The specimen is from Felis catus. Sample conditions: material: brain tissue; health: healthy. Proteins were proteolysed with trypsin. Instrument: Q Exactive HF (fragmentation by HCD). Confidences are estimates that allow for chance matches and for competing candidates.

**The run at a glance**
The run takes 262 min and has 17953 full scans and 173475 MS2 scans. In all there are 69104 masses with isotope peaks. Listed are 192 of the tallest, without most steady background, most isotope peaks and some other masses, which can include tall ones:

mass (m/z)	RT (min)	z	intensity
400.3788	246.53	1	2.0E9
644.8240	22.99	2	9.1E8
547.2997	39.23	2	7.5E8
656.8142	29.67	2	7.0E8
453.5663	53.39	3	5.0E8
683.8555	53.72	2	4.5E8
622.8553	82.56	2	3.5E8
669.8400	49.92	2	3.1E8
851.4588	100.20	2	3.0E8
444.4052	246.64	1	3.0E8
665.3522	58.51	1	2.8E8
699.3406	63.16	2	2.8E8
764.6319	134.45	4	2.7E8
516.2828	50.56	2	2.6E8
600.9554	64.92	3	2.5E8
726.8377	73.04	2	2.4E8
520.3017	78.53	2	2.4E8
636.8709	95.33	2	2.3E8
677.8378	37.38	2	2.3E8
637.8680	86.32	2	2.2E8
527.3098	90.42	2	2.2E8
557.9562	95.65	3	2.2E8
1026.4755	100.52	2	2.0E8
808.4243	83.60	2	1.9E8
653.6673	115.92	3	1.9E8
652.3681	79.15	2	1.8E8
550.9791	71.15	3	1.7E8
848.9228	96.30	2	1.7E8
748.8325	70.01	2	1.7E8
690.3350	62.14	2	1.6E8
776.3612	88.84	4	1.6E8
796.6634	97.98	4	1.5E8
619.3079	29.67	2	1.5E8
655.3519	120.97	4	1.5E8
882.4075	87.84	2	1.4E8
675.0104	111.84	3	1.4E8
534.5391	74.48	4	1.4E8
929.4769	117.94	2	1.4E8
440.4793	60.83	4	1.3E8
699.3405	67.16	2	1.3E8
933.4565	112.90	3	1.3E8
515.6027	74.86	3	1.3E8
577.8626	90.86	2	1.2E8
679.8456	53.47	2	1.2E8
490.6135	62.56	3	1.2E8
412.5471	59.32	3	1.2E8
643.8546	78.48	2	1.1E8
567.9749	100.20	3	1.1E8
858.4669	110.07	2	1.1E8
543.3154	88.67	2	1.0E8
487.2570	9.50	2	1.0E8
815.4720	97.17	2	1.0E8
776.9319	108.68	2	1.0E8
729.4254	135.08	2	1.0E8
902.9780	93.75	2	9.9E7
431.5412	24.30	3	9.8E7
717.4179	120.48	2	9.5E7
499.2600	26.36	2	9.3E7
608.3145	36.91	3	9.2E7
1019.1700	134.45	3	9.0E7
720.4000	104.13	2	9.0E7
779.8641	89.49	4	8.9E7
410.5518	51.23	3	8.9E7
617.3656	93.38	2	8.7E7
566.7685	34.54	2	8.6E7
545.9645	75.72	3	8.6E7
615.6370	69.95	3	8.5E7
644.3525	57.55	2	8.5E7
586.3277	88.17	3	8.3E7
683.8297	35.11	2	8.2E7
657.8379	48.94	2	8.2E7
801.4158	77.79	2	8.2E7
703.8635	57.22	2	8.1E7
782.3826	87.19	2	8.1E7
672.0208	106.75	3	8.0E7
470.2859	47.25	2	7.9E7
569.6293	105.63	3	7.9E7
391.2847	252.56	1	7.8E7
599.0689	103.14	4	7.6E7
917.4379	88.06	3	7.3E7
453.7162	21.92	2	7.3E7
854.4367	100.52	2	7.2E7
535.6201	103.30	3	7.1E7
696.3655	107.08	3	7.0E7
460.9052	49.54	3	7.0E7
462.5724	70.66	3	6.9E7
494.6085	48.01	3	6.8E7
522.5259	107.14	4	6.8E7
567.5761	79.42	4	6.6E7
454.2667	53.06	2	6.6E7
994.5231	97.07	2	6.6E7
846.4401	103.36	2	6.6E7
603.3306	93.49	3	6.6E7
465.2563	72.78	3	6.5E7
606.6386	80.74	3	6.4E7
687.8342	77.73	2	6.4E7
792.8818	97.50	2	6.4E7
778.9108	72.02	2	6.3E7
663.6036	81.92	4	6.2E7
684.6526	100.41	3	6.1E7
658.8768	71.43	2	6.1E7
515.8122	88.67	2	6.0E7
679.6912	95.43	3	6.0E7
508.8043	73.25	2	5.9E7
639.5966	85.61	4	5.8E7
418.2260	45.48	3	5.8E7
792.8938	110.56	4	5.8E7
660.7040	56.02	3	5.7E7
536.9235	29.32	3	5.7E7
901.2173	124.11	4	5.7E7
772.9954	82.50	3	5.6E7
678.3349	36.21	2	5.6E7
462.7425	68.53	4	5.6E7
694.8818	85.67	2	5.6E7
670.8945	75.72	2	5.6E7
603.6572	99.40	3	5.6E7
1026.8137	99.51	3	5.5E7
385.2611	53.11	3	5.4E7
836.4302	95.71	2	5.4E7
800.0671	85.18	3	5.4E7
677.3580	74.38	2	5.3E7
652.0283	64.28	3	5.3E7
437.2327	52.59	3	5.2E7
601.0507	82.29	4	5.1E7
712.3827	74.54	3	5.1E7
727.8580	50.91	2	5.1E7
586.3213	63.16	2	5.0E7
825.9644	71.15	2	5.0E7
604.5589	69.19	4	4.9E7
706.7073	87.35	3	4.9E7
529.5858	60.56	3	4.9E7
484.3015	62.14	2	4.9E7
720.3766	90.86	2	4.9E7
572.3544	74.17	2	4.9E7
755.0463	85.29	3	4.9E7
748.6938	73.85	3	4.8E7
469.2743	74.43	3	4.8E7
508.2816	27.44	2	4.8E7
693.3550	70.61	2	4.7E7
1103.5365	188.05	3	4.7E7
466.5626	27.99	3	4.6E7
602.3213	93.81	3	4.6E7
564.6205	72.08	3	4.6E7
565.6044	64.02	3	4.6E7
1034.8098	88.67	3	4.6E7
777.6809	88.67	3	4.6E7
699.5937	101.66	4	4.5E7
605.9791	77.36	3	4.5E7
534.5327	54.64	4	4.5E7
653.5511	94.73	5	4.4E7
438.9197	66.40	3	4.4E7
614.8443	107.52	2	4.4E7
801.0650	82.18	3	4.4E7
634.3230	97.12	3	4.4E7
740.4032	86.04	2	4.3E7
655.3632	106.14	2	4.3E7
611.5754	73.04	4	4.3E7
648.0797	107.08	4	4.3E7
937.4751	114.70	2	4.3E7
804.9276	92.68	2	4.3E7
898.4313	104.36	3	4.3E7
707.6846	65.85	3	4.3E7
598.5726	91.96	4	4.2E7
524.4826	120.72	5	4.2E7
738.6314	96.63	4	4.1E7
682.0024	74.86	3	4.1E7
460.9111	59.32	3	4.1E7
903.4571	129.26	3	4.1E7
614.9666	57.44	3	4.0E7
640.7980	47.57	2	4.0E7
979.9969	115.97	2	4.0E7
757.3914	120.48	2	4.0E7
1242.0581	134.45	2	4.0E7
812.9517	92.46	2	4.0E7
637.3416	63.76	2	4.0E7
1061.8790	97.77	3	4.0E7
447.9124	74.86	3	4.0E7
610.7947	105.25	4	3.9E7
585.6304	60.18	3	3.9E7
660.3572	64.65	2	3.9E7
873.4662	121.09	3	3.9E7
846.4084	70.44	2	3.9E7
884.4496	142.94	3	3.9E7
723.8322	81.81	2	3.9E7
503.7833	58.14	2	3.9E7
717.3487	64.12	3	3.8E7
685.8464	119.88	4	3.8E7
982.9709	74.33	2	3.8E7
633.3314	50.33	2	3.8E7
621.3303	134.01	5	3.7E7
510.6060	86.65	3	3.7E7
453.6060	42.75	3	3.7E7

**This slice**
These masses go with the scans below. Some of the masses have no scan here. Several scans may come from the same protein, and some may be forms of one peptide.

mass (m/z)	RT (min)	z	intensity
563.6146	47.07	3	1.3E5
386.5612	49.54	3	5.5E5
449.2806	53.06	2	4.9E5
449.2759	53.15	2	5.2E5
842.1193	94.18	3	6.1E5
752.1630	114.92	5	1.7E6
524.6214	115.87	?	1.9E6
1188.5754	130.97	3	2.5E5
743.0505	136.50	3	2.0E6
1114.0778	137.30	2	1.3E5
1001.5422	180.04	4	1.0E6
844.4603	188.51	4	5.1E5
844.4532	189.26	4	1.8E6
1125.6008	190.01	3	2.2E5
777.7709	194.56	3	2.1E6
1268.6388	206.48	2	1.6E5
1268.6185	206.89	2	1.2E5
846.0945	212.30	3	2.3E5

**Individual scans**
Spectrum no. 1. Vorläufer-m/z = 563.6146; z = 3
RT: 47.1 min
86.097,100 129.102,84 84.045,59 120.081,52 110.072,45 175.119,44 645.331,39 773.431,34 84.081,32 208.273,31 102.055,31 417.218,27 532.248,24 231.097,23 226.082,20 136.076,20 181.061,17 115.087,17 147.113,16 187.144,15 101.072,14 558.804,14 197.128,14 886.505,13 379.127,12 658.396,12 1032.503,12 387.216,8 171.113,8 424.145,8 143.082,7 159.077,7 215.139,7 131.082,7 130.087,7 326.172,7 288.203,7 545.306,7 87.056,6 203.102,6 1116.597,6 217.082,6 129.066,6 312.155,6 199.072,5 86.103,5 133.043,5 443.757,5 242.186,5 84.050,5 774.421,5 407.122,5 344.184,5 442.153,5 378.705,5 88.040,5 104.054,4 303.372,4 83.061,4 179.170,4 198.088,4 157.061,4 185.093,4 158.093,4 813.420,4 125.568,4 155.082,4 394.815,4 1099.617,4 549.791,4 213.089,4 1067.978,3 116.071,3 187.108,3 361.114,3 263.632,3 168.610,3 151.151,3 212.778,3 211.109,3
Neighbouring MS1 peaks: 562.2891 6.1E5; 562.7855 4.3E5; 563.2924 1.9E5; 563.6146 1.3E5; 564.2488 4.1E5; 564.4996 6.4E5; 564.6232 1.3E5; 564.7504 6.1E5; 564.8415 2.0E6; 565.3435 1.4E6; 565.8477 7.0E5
Ranking:
1. ENDTLTEIKIDNQR [near certain]
Explained peaks: 84.045 (immonium E-H2O); 84.081 (immonium K-NH3); 86.097 (immonium L/I); 87.056 (immonium N); 88.040 (immonium D); 101.072 (immonium Q); 102.055 (a1); 158.093 (y1-NH3); 175.119 (y1); 226.082 (b2-H2O); 326.172 (internal LTE-H2O); 344.184 (internal LTE); 378.705 (y6-NH3++); 387.216 (y6++); 417.218 (y3); 442.153 (b4-H2O); 443.757 (y7++); 532.248 (y4); 549.791 (y9-H2O++); 558.804 (y9++); 645.331 (y5); 773.431 (y6); 886.505 (y7); 1116.597 (y9)

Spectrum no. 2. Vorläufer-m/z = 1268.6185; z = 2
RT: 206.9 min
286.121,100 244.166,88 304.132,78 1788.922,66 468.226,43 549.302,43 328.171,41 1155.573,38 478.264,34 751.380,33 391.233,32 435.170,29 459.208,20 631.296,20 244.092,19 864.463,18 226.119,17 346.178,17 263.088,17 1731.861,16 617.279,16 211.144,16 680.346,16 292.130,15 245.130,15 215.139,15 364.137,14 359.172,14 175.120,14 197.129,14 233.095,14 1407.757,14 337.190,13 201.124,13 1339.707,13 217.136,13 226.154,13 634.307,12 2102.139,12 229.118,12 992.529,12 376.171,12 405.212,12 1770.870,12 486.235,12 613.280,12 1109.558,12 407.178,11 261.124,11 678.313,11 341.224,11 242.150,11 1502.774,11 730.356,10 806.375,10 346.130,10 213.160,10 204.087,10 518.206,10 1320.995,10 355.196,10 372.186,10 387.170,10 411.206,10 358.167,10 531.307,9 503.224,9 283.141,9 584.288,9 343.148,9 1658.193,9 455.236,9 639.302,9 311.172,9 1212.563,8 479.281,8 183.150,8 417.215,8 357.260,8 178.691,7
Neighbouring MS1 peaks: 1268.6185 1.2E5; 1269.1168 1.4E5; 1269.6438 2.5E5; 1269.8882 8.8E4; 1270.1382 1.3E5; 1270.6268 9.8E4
Ranking:
1. ATMMLTVGGTAYAIYQLAMASFPK [near certain]
Explained peaks: 197.129 (internal LT-H2O); 201.124 (internal TV); 215.139 (internal LT); 217.136 (internal ML-CO); 226.154 (y2-H2O); 233.095 (internal TM); 242.150 (internal QL); 244.166 (y2); 245.130 (internal ML); 263.088 (internal MM); 286.121 (b3-H2O); 292.130 (internal YQ); 304.132 (b3); 328.171 (internal MLT-H2O); 346.178 (internal MLT); 364.137 (internal TMM); 376.171 (internal MML); 391.233 (y3); 405.212 (internal IYQ); 407.178 (a4); 435.170 (b4); 478.264 (y4); 549.302 (y5); 631.296 (b6-H2O); 680.346 (y6); 730.356 (b7-H2O); 751.380 (y7); 864.463 (y8); 992.529 (y9); 1155.573 (y10); 1339.707 (y12); 1502.774 (y13); 1731.861 (y16); 1770.870 (y17-H2O); 1788.922 (y17); 2102.139 (y20)

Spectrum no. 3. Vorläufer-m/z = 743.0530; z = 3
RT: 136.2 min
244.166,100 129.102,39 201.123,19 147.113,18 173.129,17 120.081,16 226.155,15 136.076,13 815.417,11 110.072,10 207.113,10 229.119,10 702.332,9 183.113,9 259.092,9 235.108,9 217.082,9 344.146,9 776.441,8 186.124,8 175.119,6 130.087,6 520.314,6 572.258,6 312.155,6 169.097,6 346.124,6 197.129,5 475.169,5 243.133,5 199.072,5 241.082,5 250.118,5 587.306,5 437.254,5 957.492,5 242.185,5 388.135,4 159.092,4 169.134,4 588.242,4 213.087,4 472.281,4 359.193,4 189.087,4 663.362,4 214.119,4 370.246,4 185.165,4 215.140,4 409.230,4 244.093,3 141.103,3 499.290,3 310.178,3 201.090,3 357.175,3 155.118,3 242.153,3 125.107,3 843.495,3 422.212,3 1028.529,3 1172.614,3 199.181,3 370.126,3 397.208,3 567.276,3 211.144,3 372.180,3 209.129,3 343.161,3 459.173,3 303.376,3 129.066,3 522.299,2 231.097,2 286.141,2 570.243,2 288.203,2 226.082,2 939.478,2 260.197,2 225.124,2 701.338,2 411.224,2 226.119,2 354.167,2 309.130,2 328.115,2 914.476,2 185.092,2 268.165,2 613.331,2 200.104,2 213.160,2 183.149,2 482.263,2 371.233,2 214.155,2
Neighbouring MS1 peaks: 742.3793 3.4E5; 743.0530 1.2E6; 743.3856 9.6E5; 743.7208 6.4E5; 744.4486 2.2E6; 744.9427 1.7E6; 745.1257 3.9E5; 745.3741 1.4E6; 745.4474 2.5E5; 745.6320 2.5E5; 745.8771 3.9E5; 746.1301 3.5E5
Ranking:
1. LSEEELKQLENVLDDLDPK [near certain]
Explained peaks: 129.102 (y1-H2O); 130.087 (y1-NH3); 147.113 (y1); 173.129 (a2); 183.113 (b2-H2O); 201.123 (b2); 226.155 (y2-H2O); 244.166 (y2); 312.155 (b3-H2O); 328.115 (internal SEE-H2O); 343.161 (y6-NH3++); 344.146 (internal LDD); 346.124 (internal SEE); 354.167 (internal EEL-H2O); 357.175 (internal LEN); 359.193 (y3); 370.126 (internal EEE-H2O); 370.246 (internal LKQ); 372.180 (internal EEL); 388.135 (internal EEE); 459.173 (internal DDLD); 472.281 (y4); 475.169 (internal SEEE); 499.290 (internal ELKQ); 570.243 (b5-H2O); 587.306 (y5); 701.338 (b6); 702.332 (y6); 815.417 (y7); 914.476 (y8); 939.478 (b8-H2O); 957.492 (b8); 1028.529 (y9)

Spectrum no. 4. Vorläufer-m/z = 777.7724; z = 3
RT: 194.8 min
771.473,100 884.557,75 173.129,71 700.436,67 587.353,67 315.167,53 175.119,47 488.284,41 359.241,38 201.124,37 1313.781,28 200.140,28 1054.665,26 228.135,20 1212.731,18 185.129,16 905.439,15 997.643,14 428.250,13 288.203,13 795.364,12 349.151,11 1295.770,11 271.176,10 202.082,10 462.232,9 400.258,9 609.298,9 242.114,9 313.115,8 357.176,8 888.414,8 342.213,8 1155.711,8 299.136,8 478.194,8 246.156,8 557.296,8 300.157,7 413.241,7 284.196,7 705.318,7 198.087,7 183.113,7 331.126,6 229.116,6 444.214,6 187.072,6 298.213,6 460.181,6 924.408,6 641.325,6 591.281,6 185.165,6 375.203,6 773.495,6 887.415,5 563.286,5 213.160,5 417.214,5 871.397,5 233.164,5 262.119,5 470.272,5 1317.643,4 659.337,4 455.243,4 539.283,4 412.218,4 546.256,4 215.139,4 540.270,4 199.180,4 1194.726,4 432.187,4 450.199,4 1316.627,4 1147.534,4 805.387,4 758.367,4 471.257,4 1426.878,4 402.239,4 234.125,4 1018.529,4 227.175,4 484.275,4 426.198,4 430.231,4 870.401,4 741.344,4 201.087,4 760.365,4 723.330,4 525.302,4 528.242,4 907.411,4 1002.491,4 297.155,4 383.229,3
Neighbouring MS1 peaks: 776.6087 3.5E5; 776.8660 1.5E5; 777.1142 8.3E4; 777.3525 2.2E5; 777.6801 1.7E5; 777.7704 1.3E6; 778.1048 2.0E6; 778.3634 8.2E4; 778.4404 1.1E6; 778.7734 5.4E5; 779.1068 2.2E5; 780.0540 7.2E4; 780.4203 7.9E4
Ranking:
1. SLNIESNFITGTGILALVEALR [near certain]
Explained peaks: 173.129 (a2); 175.119 (y1); 183.113 (b2-H2O); 185.129 (internal LA); 185.165 (internal LV-CO); 199.180 (internal IL-CO); 200.140 (internal LN-CO); 201.087 (internal EA); 201.124 (b2); 202.082 (internal SN); 213.160 (internal LV); 215.139 (internal IT); 227.175 (internal IL); 228.135 (internal LN); 234.125 (internal NF-CO); 262.119 (internal NF); 271.176 (y2-NH3); 284.196 (internal GIL); 288.203 (y2); 297.155 (b3-H2O); 298.213 (internal ILA); 300.157 (internal VEA); 313.115 (internal ESN-H2O); 315.167 (b3); 331.126 (internal ESN); 342.213 (y3-NH3); 349.151 (internal SNF); 357.176 (internal NIE); 359.241 (y3); 375.203 (internal NFI); 400.258 (a4); 413.241 (internal ALVE); 428.250 (b4); 470.272 (y4-H2O); 471.257 (y4-NH3); 478.194 (internal ESNF); 488.284 (y4); 539.283 (b5-H2O); 540.270 (b5-NH3); 557.296 (b5); 587.353 (y5); 700.436 (y6); 741.344 (b7-NH3); 758.367 (b7); 771.473 (y7); 884.557 (y8); 888.414 (b8-NH3); 905.439 (b8); 997.643 (y9); 1018.529 (b9); 1054.665 (y10); 1155.711 (y11); 1194.726 (y12-H2O); 1212.731 (y12); 1295.770 (y13-H2O); 1313.781 (y13); 1317.643 (b13-NH3)
Likely interfering peptide: AFVHWYVGEGMEEGEFSEAR, 3+, precursor 777.35. Ions: 246.156 (y2); 455.243 (b4); 462.232 (y4); 609.298 (y5); 641.325 (b5); 795.364 (y7); 924.408 (y8)

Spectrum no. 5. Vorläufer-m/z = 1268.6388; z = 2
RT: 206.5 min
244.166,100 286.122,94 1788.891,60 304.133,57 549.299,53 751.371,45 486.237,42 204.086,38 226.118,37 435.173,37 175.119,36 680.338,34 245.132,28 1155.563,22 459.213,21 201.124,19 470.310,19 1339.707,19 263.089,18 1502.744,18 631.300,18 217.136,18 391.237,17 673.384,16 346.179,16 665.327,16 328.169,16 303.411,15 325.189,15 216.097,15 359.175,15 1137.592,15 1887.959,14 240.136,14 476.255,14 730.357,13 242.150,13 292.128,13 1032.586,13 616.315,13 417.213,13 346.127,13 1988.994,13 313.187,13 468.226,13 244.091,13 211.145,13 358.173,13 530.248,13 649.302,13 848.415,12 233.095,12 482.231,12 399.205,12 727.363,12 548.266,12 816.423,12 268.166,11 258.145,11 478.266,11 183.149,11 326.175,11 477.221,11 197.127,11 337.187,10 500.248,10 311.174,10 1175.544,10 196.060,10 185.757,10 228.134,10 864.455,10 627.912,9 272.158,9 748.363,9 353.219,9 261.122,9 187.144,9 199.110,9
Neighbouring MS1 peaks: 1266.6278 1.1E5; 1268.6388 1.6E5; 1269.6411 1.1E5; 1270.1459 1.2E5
The same precursor as scan 2 and at about the same time. The peaks in common include scan 2's y4, y5, y6, y7, y8, y12, y13 and y17.
Ranking:
1. ATMMLTVGGTAYAIYQLAMASFPK [near certain]
Explained peaks: 201.124 (internal TV); 216.097 (internal GGT); 217.136 (internal ML-CO); 233.095 (internal TM); 242.150 (internal QL); 244.166 (y2); 245.132 (internal ML); 258.145 (internal TVG); 263.089 (internal MM); 286.122 (b3-H2O); 292.128 (internal YQ); 304.133 (b3); 313.187 (internal QLA); 328.169 (internal MLT-H2O); 346.179 (internal MLT); 391.237 (y3); 435.173 (b4); 477.221 (internal TMML); 478.266 (y4); 530.248 (b5-H2O); 548.266 (b5); 549.299 (y5); 631.300 (b6-H2O); 649.302 (b6); 680.338 (y6); 730.357 (b7-H2O); 748.363 (b7); 751.371 (y7); 864.455 (y8); 1137.592 (y10-H2O); 1339.707 (y12); 1502.744 (y13); 1788.891 (y17); 1887.959 (y18); 1988.994 (y19)

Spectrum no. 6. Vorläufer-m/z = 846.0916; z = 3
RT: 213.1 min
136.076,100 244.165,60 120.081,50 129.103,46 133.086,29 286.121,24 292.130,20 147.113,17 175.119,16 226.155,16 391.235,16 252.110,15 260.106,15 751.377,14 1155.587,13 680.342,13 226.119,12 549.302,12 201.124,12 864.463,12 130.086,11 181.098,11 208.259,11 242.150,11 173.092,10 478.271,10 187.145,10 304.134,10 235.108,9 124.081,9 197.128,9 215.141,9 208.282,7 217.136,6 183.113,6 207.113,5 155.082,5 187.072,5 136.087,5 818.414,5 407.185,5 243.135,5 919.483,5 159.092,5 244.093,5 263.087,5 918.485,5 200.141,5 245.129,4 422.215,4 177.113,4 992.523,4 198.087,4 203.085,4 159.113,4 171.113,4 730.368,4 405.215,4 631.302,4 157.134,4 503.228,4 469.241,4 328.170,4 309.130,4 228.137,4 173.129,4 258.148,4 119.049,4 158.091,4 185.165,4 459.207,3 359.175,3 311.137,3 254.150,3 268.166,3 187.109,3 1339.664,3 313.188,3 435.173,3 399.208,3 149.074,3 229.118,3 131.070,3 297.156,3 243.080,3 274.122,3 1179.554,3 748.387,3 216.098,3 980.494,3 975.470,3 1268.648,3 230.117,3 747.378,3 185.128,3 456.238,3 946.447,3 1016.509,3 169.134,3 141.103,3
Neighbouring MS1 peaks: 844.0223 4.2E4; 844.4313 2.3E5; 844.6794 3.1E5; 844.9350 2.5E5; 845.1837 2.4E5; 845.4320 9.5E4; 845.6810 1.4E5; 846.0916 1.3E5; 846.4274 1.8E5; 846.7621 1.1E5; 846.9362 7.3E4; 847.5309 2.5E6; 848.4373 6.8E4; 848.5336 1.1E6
Same neutral mass as scan 5, in a different charge state, but 7 min later. Shared peaks include that scan's b4, y2, y3, y4, y5, y6, y7 and y8.
Ranking:
1. ATMMLTVGGTAYAIYQLAMASFPK [near certain]
Explained peaks: 120.081 (immonium F); 129.103 (y1-H2O); 130.086 (y1-NH3); 136.076 (immonium Y); 147.113 (y1); 155.082 (b2-H2O); 157.134 (internal AI-CO); 173.092 (b2); 173.129 (internal TV-CO); 183.113 (internal TV-H2O); 185.128 (internal AI); 187.145 (internal LT-CO); 197.128 (internal LT-H2O); 198.087 (internal GGT-H2O); 201.124 (internal TV); 203.085 (internal AM); 207.113 (internal AY-CO); 215.141 (internal LT); 216.098 (internal GGT); 226.155 (y2-H2O); 235.108 (internal AY); 242.150 (internal QL); 244.165 (y2); 245.129 (internal FP); 263.087 (internal MM); 274.122 (internal AMA); 286.121 (b3-H2O); 292.130 (internal YQ); 304.134 (b3); 313.188 (internal QLA); 391.235 (y3); 405.215 (internal IYQ); 435.173 (b4); 478.271 (y4); 549.302 (y5); 631.302 (b6-H2O); 680.342 (y6); 730.368 (b7-H2O); 751.377 (y7); 864.463 (y8); 992.523 (y9); 1155.587 (y10); 1179.554 (b12-H2O)

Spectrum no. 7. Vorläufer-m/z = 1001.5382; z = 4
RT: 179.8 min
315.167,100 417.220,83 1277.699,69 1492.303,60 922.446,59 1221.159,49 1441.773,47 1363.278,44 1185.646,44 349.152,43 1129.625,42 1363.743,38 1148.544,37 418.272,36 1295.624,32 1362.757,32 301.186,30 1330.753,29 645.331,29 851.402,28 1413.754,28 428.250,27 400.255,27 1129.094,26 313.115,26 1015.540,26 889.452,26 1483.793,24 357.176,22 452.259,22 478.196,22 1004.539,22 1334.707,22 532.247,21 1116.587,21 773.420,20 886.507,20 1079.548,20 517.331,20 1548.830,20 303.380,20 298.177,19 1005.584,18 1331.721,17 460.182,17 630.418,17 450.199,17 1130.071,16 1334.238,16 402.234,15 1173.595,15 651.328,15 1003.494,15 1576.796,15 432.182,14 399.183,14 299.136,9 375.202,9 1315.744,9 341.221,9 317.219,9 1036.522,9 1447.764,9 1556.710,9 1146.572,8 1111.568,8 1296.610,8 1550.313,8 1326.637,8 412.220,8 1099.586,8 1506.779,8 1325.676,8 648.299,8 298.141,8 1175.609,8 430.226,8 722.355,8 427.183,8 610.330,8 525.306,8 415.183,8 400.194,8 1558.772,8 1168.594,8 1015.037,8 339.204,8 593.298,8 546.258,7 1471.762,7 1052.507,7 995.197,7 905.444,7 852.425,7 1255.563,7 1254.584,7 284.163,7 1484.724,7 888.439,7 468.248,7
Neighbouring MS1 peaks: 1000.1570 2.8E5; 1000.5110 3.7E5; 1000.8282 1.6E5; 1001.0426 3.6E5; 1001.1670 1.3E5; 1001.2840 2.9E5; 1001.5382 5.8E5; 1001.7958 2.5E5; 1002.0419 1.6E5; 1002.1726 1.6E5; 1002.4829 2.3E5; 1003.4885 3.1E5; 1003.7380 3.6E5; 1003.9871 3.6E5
Ranking:
1. SLNIESNFITGTGILALVEALRENDTLTEIKIDNQR isolated at M+2 [very likely]
Explained peaks: 298.141 (b3-NH3); 315.167 (b3); 341.221 (internal LNI); 349.152 (internal SNF); 357.176 (internal NIE); 375.202 (internal NFI); 400.194 (y3-NH3); 400.255 (a4); 417.220 (y3); 428.250 (b4); 478.196 (internal ESNF); 532.247 (y4); 645.331 (y5); 773.420 (y6); 886.507 (y7); 905.444 (b8); 995.197 (y27+++); 1015.037 (y17++); 1015.540 (y8); 1079.548 (y18++); 1099.586 (y9-NH3); 1116.587 (y9); 1129.094 (y19++); 1185.646 (y20++); 1221.159 (y21++); 1277.699 (y22++); 1330.753 (y11); 1334.238 (y23++); 1362.757 (y24++); 1441.773 (y26++); 1447.764 (b14); 1483.793 (y27-NH3++); 1492.303 (y27++); 1548.830 (y28++)

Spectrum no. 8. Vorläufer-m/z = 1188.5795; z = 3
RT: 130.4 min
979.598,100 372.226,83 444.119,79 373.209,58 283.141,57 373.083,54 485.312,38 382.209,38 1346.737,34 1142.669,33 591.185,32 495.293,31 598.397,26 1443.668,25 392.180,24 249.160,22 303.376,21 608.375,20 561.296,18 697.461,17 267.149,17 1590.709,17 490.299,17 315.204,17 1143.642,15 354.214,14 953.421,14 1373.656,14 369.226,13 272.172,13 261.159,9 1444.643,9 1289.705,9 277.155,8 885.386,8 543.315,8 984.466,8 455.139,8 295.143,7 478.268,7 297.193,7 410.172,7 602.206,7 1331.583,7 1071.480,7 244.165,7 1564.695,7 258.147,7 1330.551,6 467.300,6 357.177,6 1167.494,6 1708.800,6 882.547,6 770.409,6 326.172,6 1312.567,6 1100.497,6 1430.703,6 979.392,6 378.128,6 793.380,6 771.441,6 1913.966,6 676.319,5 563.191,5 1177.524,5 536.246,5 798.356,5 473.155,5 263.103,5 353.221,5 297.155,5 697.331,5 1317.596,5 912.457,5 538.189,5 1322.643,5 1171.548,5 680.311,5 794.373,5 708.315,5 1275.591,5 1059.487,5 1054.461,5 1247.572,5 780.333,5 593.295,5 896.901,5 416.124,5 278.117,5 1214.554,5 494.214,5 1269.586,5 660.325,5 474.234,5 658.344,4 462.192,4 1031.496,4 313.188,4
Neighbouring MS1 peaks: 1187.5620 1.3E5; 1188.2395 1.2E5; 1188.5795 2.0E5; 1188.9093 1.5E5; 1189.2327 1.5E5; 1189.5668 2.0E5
Ranking:
1. LYDVC[Carbamidomethyl]PHVSDSGLFFDDSYGFYPGQVLIGPAK [near certain]
Explained peaks: 249.160 (a2); 258.147 (internal SGL); 277.155 (b2); 283.141 (internal PGQ); 297.193 (y3-H2O); 315.204 (y3); 354.214 (y4-H2O); 372.226 (y4); 378.128 (internal FDD); 382.209 (internal PGQV); 392.180 (b3); 410.172 (internal FFD); 485.312 (y5); 490.299 (y10++); 495.293 (internal PGQVL); 536.246 (b9++); 598.397 (y6); 608.375 (internal PGQVLI); 697.461 (y7); 882.547 (y9); 885.386 (b7); 979.598 (y10); 984.466 (b8); 1071.480 (b9); 1142.669 (y11); 1289.705 (y12); 1312.567 (b12-H2O); 1330.551 (b12); 1346.737 (y13); 1443.668 (b13); 1590.709 (b14)

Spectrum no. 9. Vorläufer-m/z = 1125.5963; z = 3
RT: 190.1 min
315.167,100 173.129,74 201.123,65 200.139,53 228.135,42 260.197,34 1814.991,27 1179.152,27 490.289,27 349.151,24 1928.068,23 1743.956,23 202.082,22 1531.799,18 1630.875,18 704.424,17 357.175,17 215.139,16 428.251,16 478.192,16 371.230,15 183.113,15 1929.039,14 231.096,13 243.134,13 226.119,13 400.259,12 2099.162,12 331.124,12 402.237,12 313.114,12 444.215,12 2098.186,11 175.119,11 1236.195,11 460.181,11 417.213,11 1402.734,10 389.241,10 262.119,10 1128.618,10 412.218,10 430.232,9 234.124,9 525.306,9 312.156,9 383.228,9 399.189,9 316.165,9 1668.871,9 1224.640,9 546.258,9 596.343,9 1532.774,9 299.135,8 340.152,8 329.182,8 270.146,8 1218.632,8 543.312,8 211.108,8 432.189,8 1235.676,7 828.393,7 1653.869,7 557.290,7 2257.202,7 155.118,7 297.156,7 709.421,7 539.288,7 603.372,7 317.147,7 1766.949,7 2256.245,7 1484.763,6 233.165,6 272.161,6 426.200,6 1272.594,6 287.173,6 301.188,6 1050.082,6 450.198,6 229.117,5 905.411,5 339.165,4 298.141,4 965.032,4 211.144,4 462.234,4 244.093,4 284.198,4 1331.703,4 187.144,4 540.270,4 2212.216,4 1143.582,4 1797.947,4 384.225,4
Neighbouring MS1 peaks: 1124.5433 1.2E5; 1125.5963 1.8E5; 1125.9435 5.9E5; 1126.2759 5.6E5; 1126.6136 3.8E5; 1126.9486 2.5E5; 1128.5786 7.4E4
Against scan 4, the neutral mass is about 1043.47 Da heavier. Shared peaks include that scan's b2, b3, b4 and b5. Shifted by that mass: that scan's y2 to 1331.703 (y11 here), y8 to 1928.068 (y17 here), y12 to 2256.245 (y21 here).
Ranking:
1. SLNIESNFITGTGILALVEALRENDTLTEIK [near certain]
Explained peaks: 173.129 (a2); 183.113 (b2-H2O); 187.144 (internal IT-CO); 200.139 (internal LN-CO); 201.123 (b2); 202.082 (internal SN); 211.108 (internal VE-H2O); 215.139 (internal IT); 228.135 (internal LN); 229.117 (internal VE); 231.096 (internal TE); 234.124 (internal NF-CO); 243.134 (internal IE); 244.093 (internal EN); 260.197 (y2); 262.119 (internal NF); 272.161 (internal ITG); 284.198 (internal GIL); 287.173 (a3); 297.156 (b3-H2O); 298.141 (b3-NH3); 313.114 (internal ESN-H2O); 315.167 (b3); 317.147 (internal TGTG); 329.182 (internal GTGI); 331.124 (internal ESN); 339.165 (internal NIE-H2O); 349.151 (internal SNF); 357.175 (internal NIE); 371.230 (y3-H2O); 389.241 (y3); 428.251 (b4); 462.234 (internal SNFI); 478.192 (internal ESNF); 490.289 (y4); 539.288 (b5-H2O); 540.270 (b5-NH3); 557.290 (b5); 603.372 (y5); 704.424 (y6); 1128.618 (y21++); 1179.152 (y22++); 1218.632 (y10); 1331.703 (y11); 1531.799 (y13); 1630.875 (y14); 1743.956 (y15); 1797.947 (y16-NH3); 1814.991 (y16); 1928.068 (y17); 2098.186 (y19); 2256.245 (y21)

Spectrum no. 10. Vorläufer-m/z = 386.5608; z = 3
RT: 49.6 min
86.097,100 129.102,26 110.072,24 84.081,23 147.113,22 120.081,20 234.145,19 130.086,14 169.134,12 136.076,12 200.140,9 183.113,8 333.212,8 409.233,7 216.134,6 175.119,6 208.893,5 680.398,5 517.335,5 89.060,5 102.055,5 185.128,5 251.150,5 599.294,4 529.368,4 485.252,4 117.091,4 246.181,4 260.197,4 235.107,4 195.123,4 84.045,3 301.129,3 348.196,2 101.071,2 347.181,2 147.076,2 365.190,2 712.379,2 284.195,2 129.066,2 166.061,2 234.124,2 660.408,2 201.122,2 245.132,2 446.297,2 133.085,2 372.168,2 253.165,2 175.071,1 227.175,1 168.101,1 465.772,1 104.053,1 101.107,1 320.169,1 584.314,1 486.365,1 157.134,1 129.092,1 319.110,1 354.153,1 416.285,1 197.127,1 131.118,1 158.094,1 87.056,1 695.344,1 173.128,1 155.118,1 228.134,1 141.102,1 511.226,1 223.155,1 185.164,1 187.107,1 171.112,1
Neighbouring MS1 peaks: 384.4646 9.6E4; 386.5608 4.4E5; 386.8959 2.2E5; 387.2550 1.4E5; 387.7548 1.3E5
Ranking:
1. LNLHYAIVSK [near certain]
Explained peaks: 84.081 (immonium K-NH3); 86.097 (immonium L/I); 87.056 (immonium N); 101.107 (immonium K); 110.072 (immonium H); 129.102 (y1-H2O); 130.086 (y1-NH3); 136.076 (immonium Y); 147.113 (y1); 157.134 (internal AI-CO); 185.128 (internal AI); 187.107 (internal VS); 200.140 (a2); 216.134 (y2-H2O); 223.155 (internal LH-CO); 228.134 (b2); 234.145 (y2); 235.107 (internal YA); 251.150 (internal LH); 284.195 (internal AIV); 301.129 (internal HY); 333.212 (y3); 365.190 (internal NLH); 372.168 (internal HYA); 409.233 (y7++); 446.297 (y4); 465.772 (y8++); 485.252 (internal LHYA); 517.335 (y5); 680.398 (y6); 695.344 (b6-NH3); 712.379 (b6)

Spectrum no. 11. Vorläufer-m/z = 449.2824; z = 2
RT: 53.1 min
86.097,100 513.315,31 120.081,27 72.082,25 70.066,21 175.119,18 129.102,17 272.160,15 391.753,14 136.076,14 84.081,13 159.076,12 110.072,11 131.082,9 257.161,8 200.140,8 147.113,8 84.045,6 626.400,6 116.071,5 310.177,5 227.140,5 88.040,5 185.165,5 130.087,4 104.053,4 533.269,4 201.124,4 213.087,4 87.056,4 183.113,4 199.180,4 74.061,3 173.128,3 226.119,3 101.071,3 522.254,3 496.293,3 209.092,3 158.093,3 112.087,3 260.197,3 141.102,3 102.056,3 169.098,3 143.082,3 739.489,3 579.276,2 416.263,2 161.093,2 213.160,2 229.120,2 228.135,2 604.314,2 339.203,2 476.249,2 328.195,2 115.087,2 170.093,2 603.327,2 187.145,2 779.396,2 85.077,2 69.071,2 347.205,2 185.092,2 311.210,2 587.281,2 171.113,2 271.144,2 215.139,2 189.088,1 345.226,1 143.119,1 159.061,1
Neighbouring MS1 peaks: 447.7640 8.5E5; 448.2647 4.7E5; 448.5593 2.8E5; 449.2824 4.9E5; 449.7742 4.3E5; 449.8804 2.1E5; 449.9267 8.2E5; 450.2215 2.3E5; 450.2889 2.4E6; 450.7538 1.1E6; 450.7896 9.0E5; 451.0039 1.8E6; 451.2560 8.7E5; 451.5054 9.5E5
Ranking:
1. SALLPAGLR [near certain]
Explained peaks: 70.066 (immonium P); 86.097 (immonium L/I); 112.087 (immonium R-NH3); 131.082 (a2); 141.102 (internal PA-CO); 143.119 (internal GL-CO); 158.093 (y1-NH3); 159.076 (b2); 169.098 (internal PA); 171.113 (internal GL); 175.119 (y1); 226.119 (internal PAG); 257.161 (y5++); 272.160 (b3); 328.195 (y3-NH3); 339.203 (internal LPAG); 345.226 (y3); 416.263 (y4); 496.293 (y5-NH3); 513.315 (y5); 626.400 (y6); 739.489 (y7)

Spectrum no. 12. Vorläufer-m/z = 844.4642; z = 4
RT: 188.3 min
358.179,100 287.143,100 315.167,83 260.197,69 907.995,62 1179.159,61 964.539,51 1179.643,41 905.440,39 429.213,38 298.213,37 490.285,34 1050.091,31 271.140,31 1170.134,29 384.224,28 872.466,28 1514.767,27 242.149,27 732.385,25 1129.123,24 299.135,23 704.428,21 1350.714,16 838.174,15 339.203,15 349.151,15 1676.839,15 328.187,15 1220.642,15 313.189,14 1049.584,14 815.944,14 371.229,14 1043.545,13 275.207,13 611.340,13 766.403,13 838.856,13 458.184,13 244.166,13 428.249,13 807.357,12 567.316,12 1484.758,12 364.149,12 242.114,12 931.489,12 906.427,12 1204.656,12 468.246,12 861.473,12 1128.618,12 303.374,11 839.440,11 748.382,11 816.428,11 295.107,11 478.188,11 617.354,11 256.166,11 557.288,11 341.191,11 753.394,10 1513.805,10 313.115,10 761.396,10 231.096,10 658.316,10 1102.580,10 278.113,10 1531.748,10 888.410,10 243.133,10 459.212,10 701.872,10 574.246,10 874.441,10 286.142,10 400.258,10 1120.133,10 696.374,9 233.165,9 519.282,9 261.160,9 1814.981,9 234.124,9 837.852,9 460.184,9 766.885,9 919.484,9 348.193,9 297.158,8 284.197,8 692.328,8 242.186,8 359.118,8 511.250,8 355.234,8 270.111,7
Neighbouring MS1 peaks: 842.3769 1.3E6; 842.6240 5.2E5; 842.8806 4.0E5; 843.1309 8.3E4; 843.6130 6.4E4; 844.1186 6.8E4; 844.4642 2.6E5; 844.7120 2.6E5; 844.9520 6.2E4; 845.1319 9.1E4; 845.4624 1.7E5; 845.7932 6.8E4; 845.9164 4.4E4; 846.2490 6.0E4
Same neutral mass as scan 9, in a different charge state, but 2 min earlier. Shared peaks include scan 9's b4, b5, y2, y4, y6, y16, y21++ and y22++.
Ranking:
1. SLNIESNFITGTGILALVEALRENDTLTEIK [near certain]
Explained peaks: 242.186 (y2-H2O); 260.197 (y2); 284.197 (internal GIL); 297.158 (b3-H2O); 298.213 (internal ILA); 315.167 (b3); 349.151 (internal SNF); 355.234 (internal GILA); 359.118 (internal END); 371.229 (y3-H2O); 400.258 (a4); 428.249 (b4); 490.285 (y4); 557.288 (b5); 701.872 (y12++); 704.428 (y6); 766.403 (y13++); 815.944 (y14++); 872.466 (y15++); 888.410 (b8-NH3); 905.440 (b8); 907.995 (y16++); 964.539 (y17++); 1049.584 (y19++); 1050.091 (y19++ 13C); 1120.133 (y21-NH3++); 1128.618 (y21++); 1129.123 (y21++ 13C); 1170.134 (y22-H2O++); 1179.159 (y22++); 1484.758 (b28-H2O++); 1513.805 (y13-H2O); 1514.767 (y13-NH3); 1814.981 (y16)

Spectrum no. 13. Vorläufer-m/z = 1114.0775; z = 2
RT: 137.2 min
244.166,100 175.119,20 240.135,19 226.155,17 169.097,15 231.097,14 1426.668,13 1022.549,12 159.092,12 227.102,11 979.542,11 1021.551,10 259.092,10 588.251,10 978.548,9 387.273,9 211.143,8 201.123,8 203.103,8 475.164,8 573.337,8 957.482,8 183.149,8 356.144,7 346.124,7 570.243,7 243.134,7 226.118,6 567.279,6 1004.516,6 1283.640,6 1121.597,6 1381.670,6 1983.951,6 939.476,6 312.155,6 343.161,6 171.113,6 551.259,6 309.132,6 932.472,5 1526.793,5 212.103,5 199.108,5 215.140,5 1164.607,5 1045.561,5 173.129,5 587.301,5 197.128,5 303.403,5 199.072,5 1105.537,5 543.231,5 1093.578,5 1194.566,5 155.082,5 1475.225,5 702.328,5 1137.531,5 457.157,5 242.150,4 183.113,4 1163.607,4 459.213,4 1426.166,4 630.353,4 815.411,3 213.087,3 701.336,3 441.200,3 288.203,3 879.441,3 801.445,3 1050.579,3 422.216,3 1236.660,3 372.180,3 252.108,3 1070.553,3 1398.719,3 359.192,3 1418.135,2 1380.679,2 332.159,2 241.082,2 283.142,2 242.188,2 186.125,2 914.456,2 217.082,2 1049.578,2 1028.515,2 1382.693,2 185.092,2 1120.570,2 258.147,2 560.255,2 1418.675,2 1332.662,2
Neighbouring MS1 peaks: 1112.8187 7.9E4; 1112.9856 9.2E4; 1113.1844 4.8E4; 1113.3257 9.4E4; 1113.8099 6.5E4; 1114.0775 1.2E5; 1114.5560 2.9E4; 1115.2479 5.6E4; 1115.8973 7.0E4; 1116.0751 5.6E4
The same neutral mass as scan 3, at another charge. Shared peaks include scan 3's b6, b8, y2, y3, y5, y6, y7 and y9.
Ranking:
1. LSEEELKQLENVLDDLDPK [near certain]
Explained peaks: 173.129 (a2); 183.113 (b2-H2O); 201.123 (b2); 226.155 (y2-H2O); 244.166 (y2); 312.155 (b3-H2O); 343.161 (internal ENV); 346.124 (internal SEE); 359.192 (y3); 441.200 (b4-H2O); 459.213 (b4); 475.164 (internal SEEE); 560.255 (a5); 570.243 (b5-H2O); 587.301 (y5); 588.251 (b5); 701.336 (b6); 702.328 (y6); 815.411 (y7); 939.476 (b8-H2O); 957.482 (b8); 1028.515 (y9); 1070.553 (b9); 1105.537 (precursor-NH3++); 1380.679 (y12-H2O); 1381.670 (y12-NH3); 1398.719 (y12); 1526.793 (y13); 1983.951 (b17)

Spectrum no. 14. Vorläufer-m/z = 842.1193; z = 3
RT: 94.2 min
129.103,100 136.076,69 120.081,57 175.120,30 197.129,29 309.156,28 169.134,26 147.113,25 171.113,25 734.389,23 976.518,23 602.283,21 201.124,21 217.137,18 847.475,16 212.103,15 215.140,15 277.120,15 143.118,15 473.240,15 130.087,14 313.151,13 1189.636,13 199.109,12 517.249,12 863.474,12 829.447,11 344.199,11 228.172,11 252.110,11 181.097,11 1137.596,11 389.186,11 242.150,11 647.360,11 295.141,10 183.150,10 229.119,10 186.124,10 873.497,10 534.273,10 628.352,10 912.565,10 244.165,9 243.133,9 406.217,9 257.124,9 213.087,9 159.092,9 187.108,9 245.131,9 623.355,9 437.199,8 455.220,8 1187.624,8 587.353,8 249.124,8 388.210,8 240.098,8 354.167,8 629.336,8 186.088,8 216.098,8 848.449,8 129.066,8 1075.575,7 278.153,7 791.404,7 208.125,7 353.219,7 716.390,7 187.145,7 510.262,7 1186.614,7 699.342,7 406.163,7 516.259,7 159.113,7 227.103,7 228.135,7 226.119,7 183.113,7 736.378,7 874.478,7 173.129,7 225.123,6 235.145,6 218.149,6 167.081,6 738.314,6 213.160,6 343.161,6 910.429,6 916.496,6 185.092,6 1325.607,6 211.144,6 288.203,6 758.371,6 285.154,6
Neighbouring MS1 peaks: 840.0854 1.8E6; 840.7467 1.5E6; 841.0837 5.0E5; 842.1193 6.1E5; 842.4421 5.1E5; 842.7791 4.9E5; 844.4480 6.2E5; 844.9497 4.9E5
Ranking:
1. VKPVFEEPPNPTNVELSLQQMK [near certain]
Explained peaks: 120.081 (immonium F); 129.103 (y1-H2O); 130.087 (y1-NH3); 147.113 (y1); 211.144 (b2-NH3); 228.172 (b2); 278.153 (y2); 295.141 (internal NPT-H2O); 309.156 (internal PPN); 313.151 (internal NPT); 343.161 (internal NVE); 344.199 (internal PVF); 389.186 (y3-NH3); 406.163 (internal FEE); 406.217 (y3); 473.240 (internal PVFE); 516.259 (y4-H2O); 517.249 (y4-NH3); 534.273 (y4); 602.283 (internal PVFEE); 647.360 (y5); 699.342 (internal PVFEEP); 716.390 (y6-H2O); 734.389 (y6); 791.404 (y14-NH3++); 829.447 (b7); 847.475 (y7); 848.449 (y15++); 976.518 (y8); 1075.575 (y9); 1137.596 (b10); 1189.636 (y10)

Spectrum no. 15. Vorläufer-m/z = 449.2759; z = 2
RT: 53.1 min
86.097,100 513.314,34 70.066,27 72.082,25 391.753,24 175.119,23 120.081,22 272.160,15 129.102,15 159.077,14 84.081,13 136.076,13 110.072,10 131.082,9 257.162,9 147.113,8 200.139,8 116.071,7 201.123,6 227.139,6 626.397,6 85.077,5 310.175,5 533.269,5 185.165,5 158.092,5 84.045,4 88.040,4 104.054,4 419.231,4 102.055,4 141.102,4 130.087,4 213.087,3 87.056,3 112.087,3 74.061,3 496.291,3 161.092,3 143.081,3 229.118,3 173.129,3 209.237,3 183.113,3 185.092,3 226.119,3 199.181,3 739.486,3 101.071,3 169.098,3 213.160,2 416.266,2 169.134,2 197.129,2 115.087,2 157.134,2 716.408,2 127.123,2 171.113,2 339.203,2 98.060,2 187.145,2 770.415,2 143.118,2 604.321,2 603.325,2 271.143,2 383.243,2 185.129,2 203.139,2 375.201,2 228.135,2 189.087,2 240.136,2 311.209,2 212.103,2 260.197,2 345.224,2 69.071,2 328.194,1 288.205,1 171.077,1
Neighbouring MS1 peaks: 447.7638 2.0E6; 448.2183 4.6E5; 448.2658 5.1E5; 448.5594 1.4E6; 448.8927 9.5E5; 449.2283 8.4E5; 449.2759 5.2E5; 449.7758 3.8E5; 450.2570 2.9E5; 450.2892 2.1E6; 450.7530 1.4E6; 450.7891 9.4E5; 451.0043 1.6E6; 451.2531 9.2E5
Same precursor as scan 11 and at about the same time. Recurring here: scan 11's b3, y1, y3, y4, y5, y5++, y6 and y7.
Ranking:
1. SALLPAGLR [near certain]
Explained peaks: 70.066 (immonium P); 86.097 (immonium L/I); 112.087 (immonium R-NH3); 131.082 (a2); 141.102 (internal PA-CO); 143.118 (internal GL-CO); 157.134 (internal AL-CO); 158.092 (y1-NH3); 159.077 (b2); 169.098 (internal PA); 171.113 (internal GL); 175.119 (y1); 185.129 (internal AL); 226.119 (internal PAG); 257.162 (y5++); 272.160 (b3); 288.205 (y2); 328.194 (y3-NH3); 339.203 (internal LPAG); 345.224 (y3); 416.266 (y4); 496.291 (y5-NH3); 513.314 (y5); 626.397 (y6); 739.486 (y7)

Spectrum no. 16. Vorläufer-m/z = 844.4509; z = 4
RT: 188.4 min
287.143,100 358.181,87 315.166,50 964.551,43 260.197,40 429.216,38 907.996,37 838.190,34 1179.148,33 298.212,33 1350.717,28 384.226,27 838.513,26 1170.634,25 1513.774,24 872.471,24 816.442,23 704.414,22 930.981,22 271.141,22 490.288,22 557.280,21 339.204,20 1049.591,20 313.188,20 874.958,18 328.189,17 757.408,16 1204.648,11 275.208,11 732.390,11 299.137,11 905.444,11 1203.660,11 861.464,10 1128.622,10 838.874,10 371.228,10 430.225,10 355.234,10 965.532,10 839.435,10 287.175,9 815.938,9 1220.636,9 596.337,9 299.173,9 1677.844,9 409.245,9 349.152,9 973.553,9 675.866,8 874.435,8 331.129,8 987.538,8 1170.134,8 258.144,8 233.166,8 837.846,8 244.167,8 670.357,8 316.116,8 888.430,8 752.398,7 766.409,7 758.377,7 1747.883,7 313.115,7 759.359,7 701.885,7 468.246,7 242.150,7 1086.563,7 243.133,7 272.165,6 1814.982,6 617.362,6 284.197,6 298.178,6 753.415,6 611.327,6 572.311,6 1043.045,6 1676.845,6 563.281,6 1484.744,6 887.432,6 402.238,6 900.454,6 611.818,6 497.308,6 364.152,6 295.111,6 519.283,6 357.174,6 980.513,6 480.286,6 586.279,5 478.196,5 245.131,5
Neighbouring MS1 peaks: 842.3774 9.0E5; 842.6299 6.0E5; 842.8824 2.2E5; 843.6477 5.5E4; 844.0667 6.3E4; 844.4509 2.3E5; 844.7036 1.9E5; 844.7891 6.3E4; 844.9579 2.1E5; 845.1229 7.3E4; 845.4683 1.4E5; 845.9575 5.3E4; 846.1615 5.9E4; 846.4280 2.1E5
The same neutral mass as scan 9, at another charge, but 2 min earlier. Recurring here: scan 9's b3, y2, y4, y6, y16, y21++ and y22++.
Ranking:
1. SLNIESNFITGTGILALVEALRENDTLTEIK [near certain]
Explained peaks: 260.197 (y2); 284.197 (internal GIL); 287.175 (a3); 298.212 (internal ILA); 315.166 (b3); 349.152 (internal SNF); 355.234 (internal GILA); 357.174 (internal NIE); 371.228 (y3-H2O); 478.196 (internal ESNF); 490.288 (y4); 701.885 (y12++); 704.414 (y6); 757.408 (y13-H2O++); 758.377 (b7); 766.409 (y13++); 815.938 (y14++); 872.471 (y15++); 887.432 (b8-H2O); 905.444 (b8); 907.996 (y16++); 964.551 (y17++); 1049.591 (y19++); 1128.622 (y21++); 1170.134 (y22-H2O++); 1170.634 (y22-NH3++); 1179.148 (y22++); 1513.774 (y13-H2O); 1814.982 (y16)

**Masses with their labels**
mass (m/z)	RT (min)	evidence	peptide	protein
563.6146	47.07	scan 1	ENDTLTEIKIDNQR	a variant or close relative of NANS
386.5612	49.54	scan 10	LNLHYAIVSK	QARS1
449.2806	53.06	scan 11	SALLPAGLR	NANS
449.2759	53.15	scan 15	SALLPAGLR	NANS
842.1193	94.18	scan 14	VKPVFEEPPNPTNVELSLQQMK	NANS
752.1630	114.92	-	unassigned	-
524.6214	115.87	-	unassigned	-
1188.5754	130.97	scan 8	LYDVC[Carbamidomethyl]PHVSDSGLFFDDSYGFYPGQVLIGPAK	UBE2O
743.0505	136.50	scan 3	LSEEELKQLENVLDDLDPK	NANS
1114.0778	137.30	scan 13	LSEEELKQLENVLDDLDPK	NANS
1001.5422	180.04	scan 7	SLNIESNFITGTGILALVEALRENDTLTEIKIDNQR isolated at M+2	a variant or close relative of NANS
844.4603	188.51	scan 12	SLNIESNFITGTGILALVEALRENDTLTEIK	NANS
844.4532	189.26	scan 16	SLNIESNFITGTGILALVEALRENDTLTEIK	NANS
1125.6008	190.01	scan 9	SLNIESNFITGTGILALVEALRENDTLTEIK	NANS
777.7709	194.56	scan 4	SLNIESNFITGTGILALVEALR	NANS
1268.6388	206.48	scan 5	ATMMLTVGGTAYAIYQLAMASFPK	Cytochrome c oxidase subunit 7A2, mitochondrial (A0ABI7XI52)
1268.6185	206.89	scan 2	ATMMLTVGGTAYAIYQLAMASFPK	Cytochrome c oxidase subunit 7A2, mitochondrial (A0ABI7XI52)
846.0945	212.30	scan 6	ATMMLTVGGTAYAIYQLAMASFPK	Cytochrome c oxidase subunit 7A2, mitochondrial (A0ABI7XI52)

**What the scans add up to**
- Scans 1, 3, 4, 7, 9, 11, 12, 13, 14, 15 and 16: 7 peptides of Tropomodulin 2 (NANS, A0ABI7ZPZ1) or of its close relatives.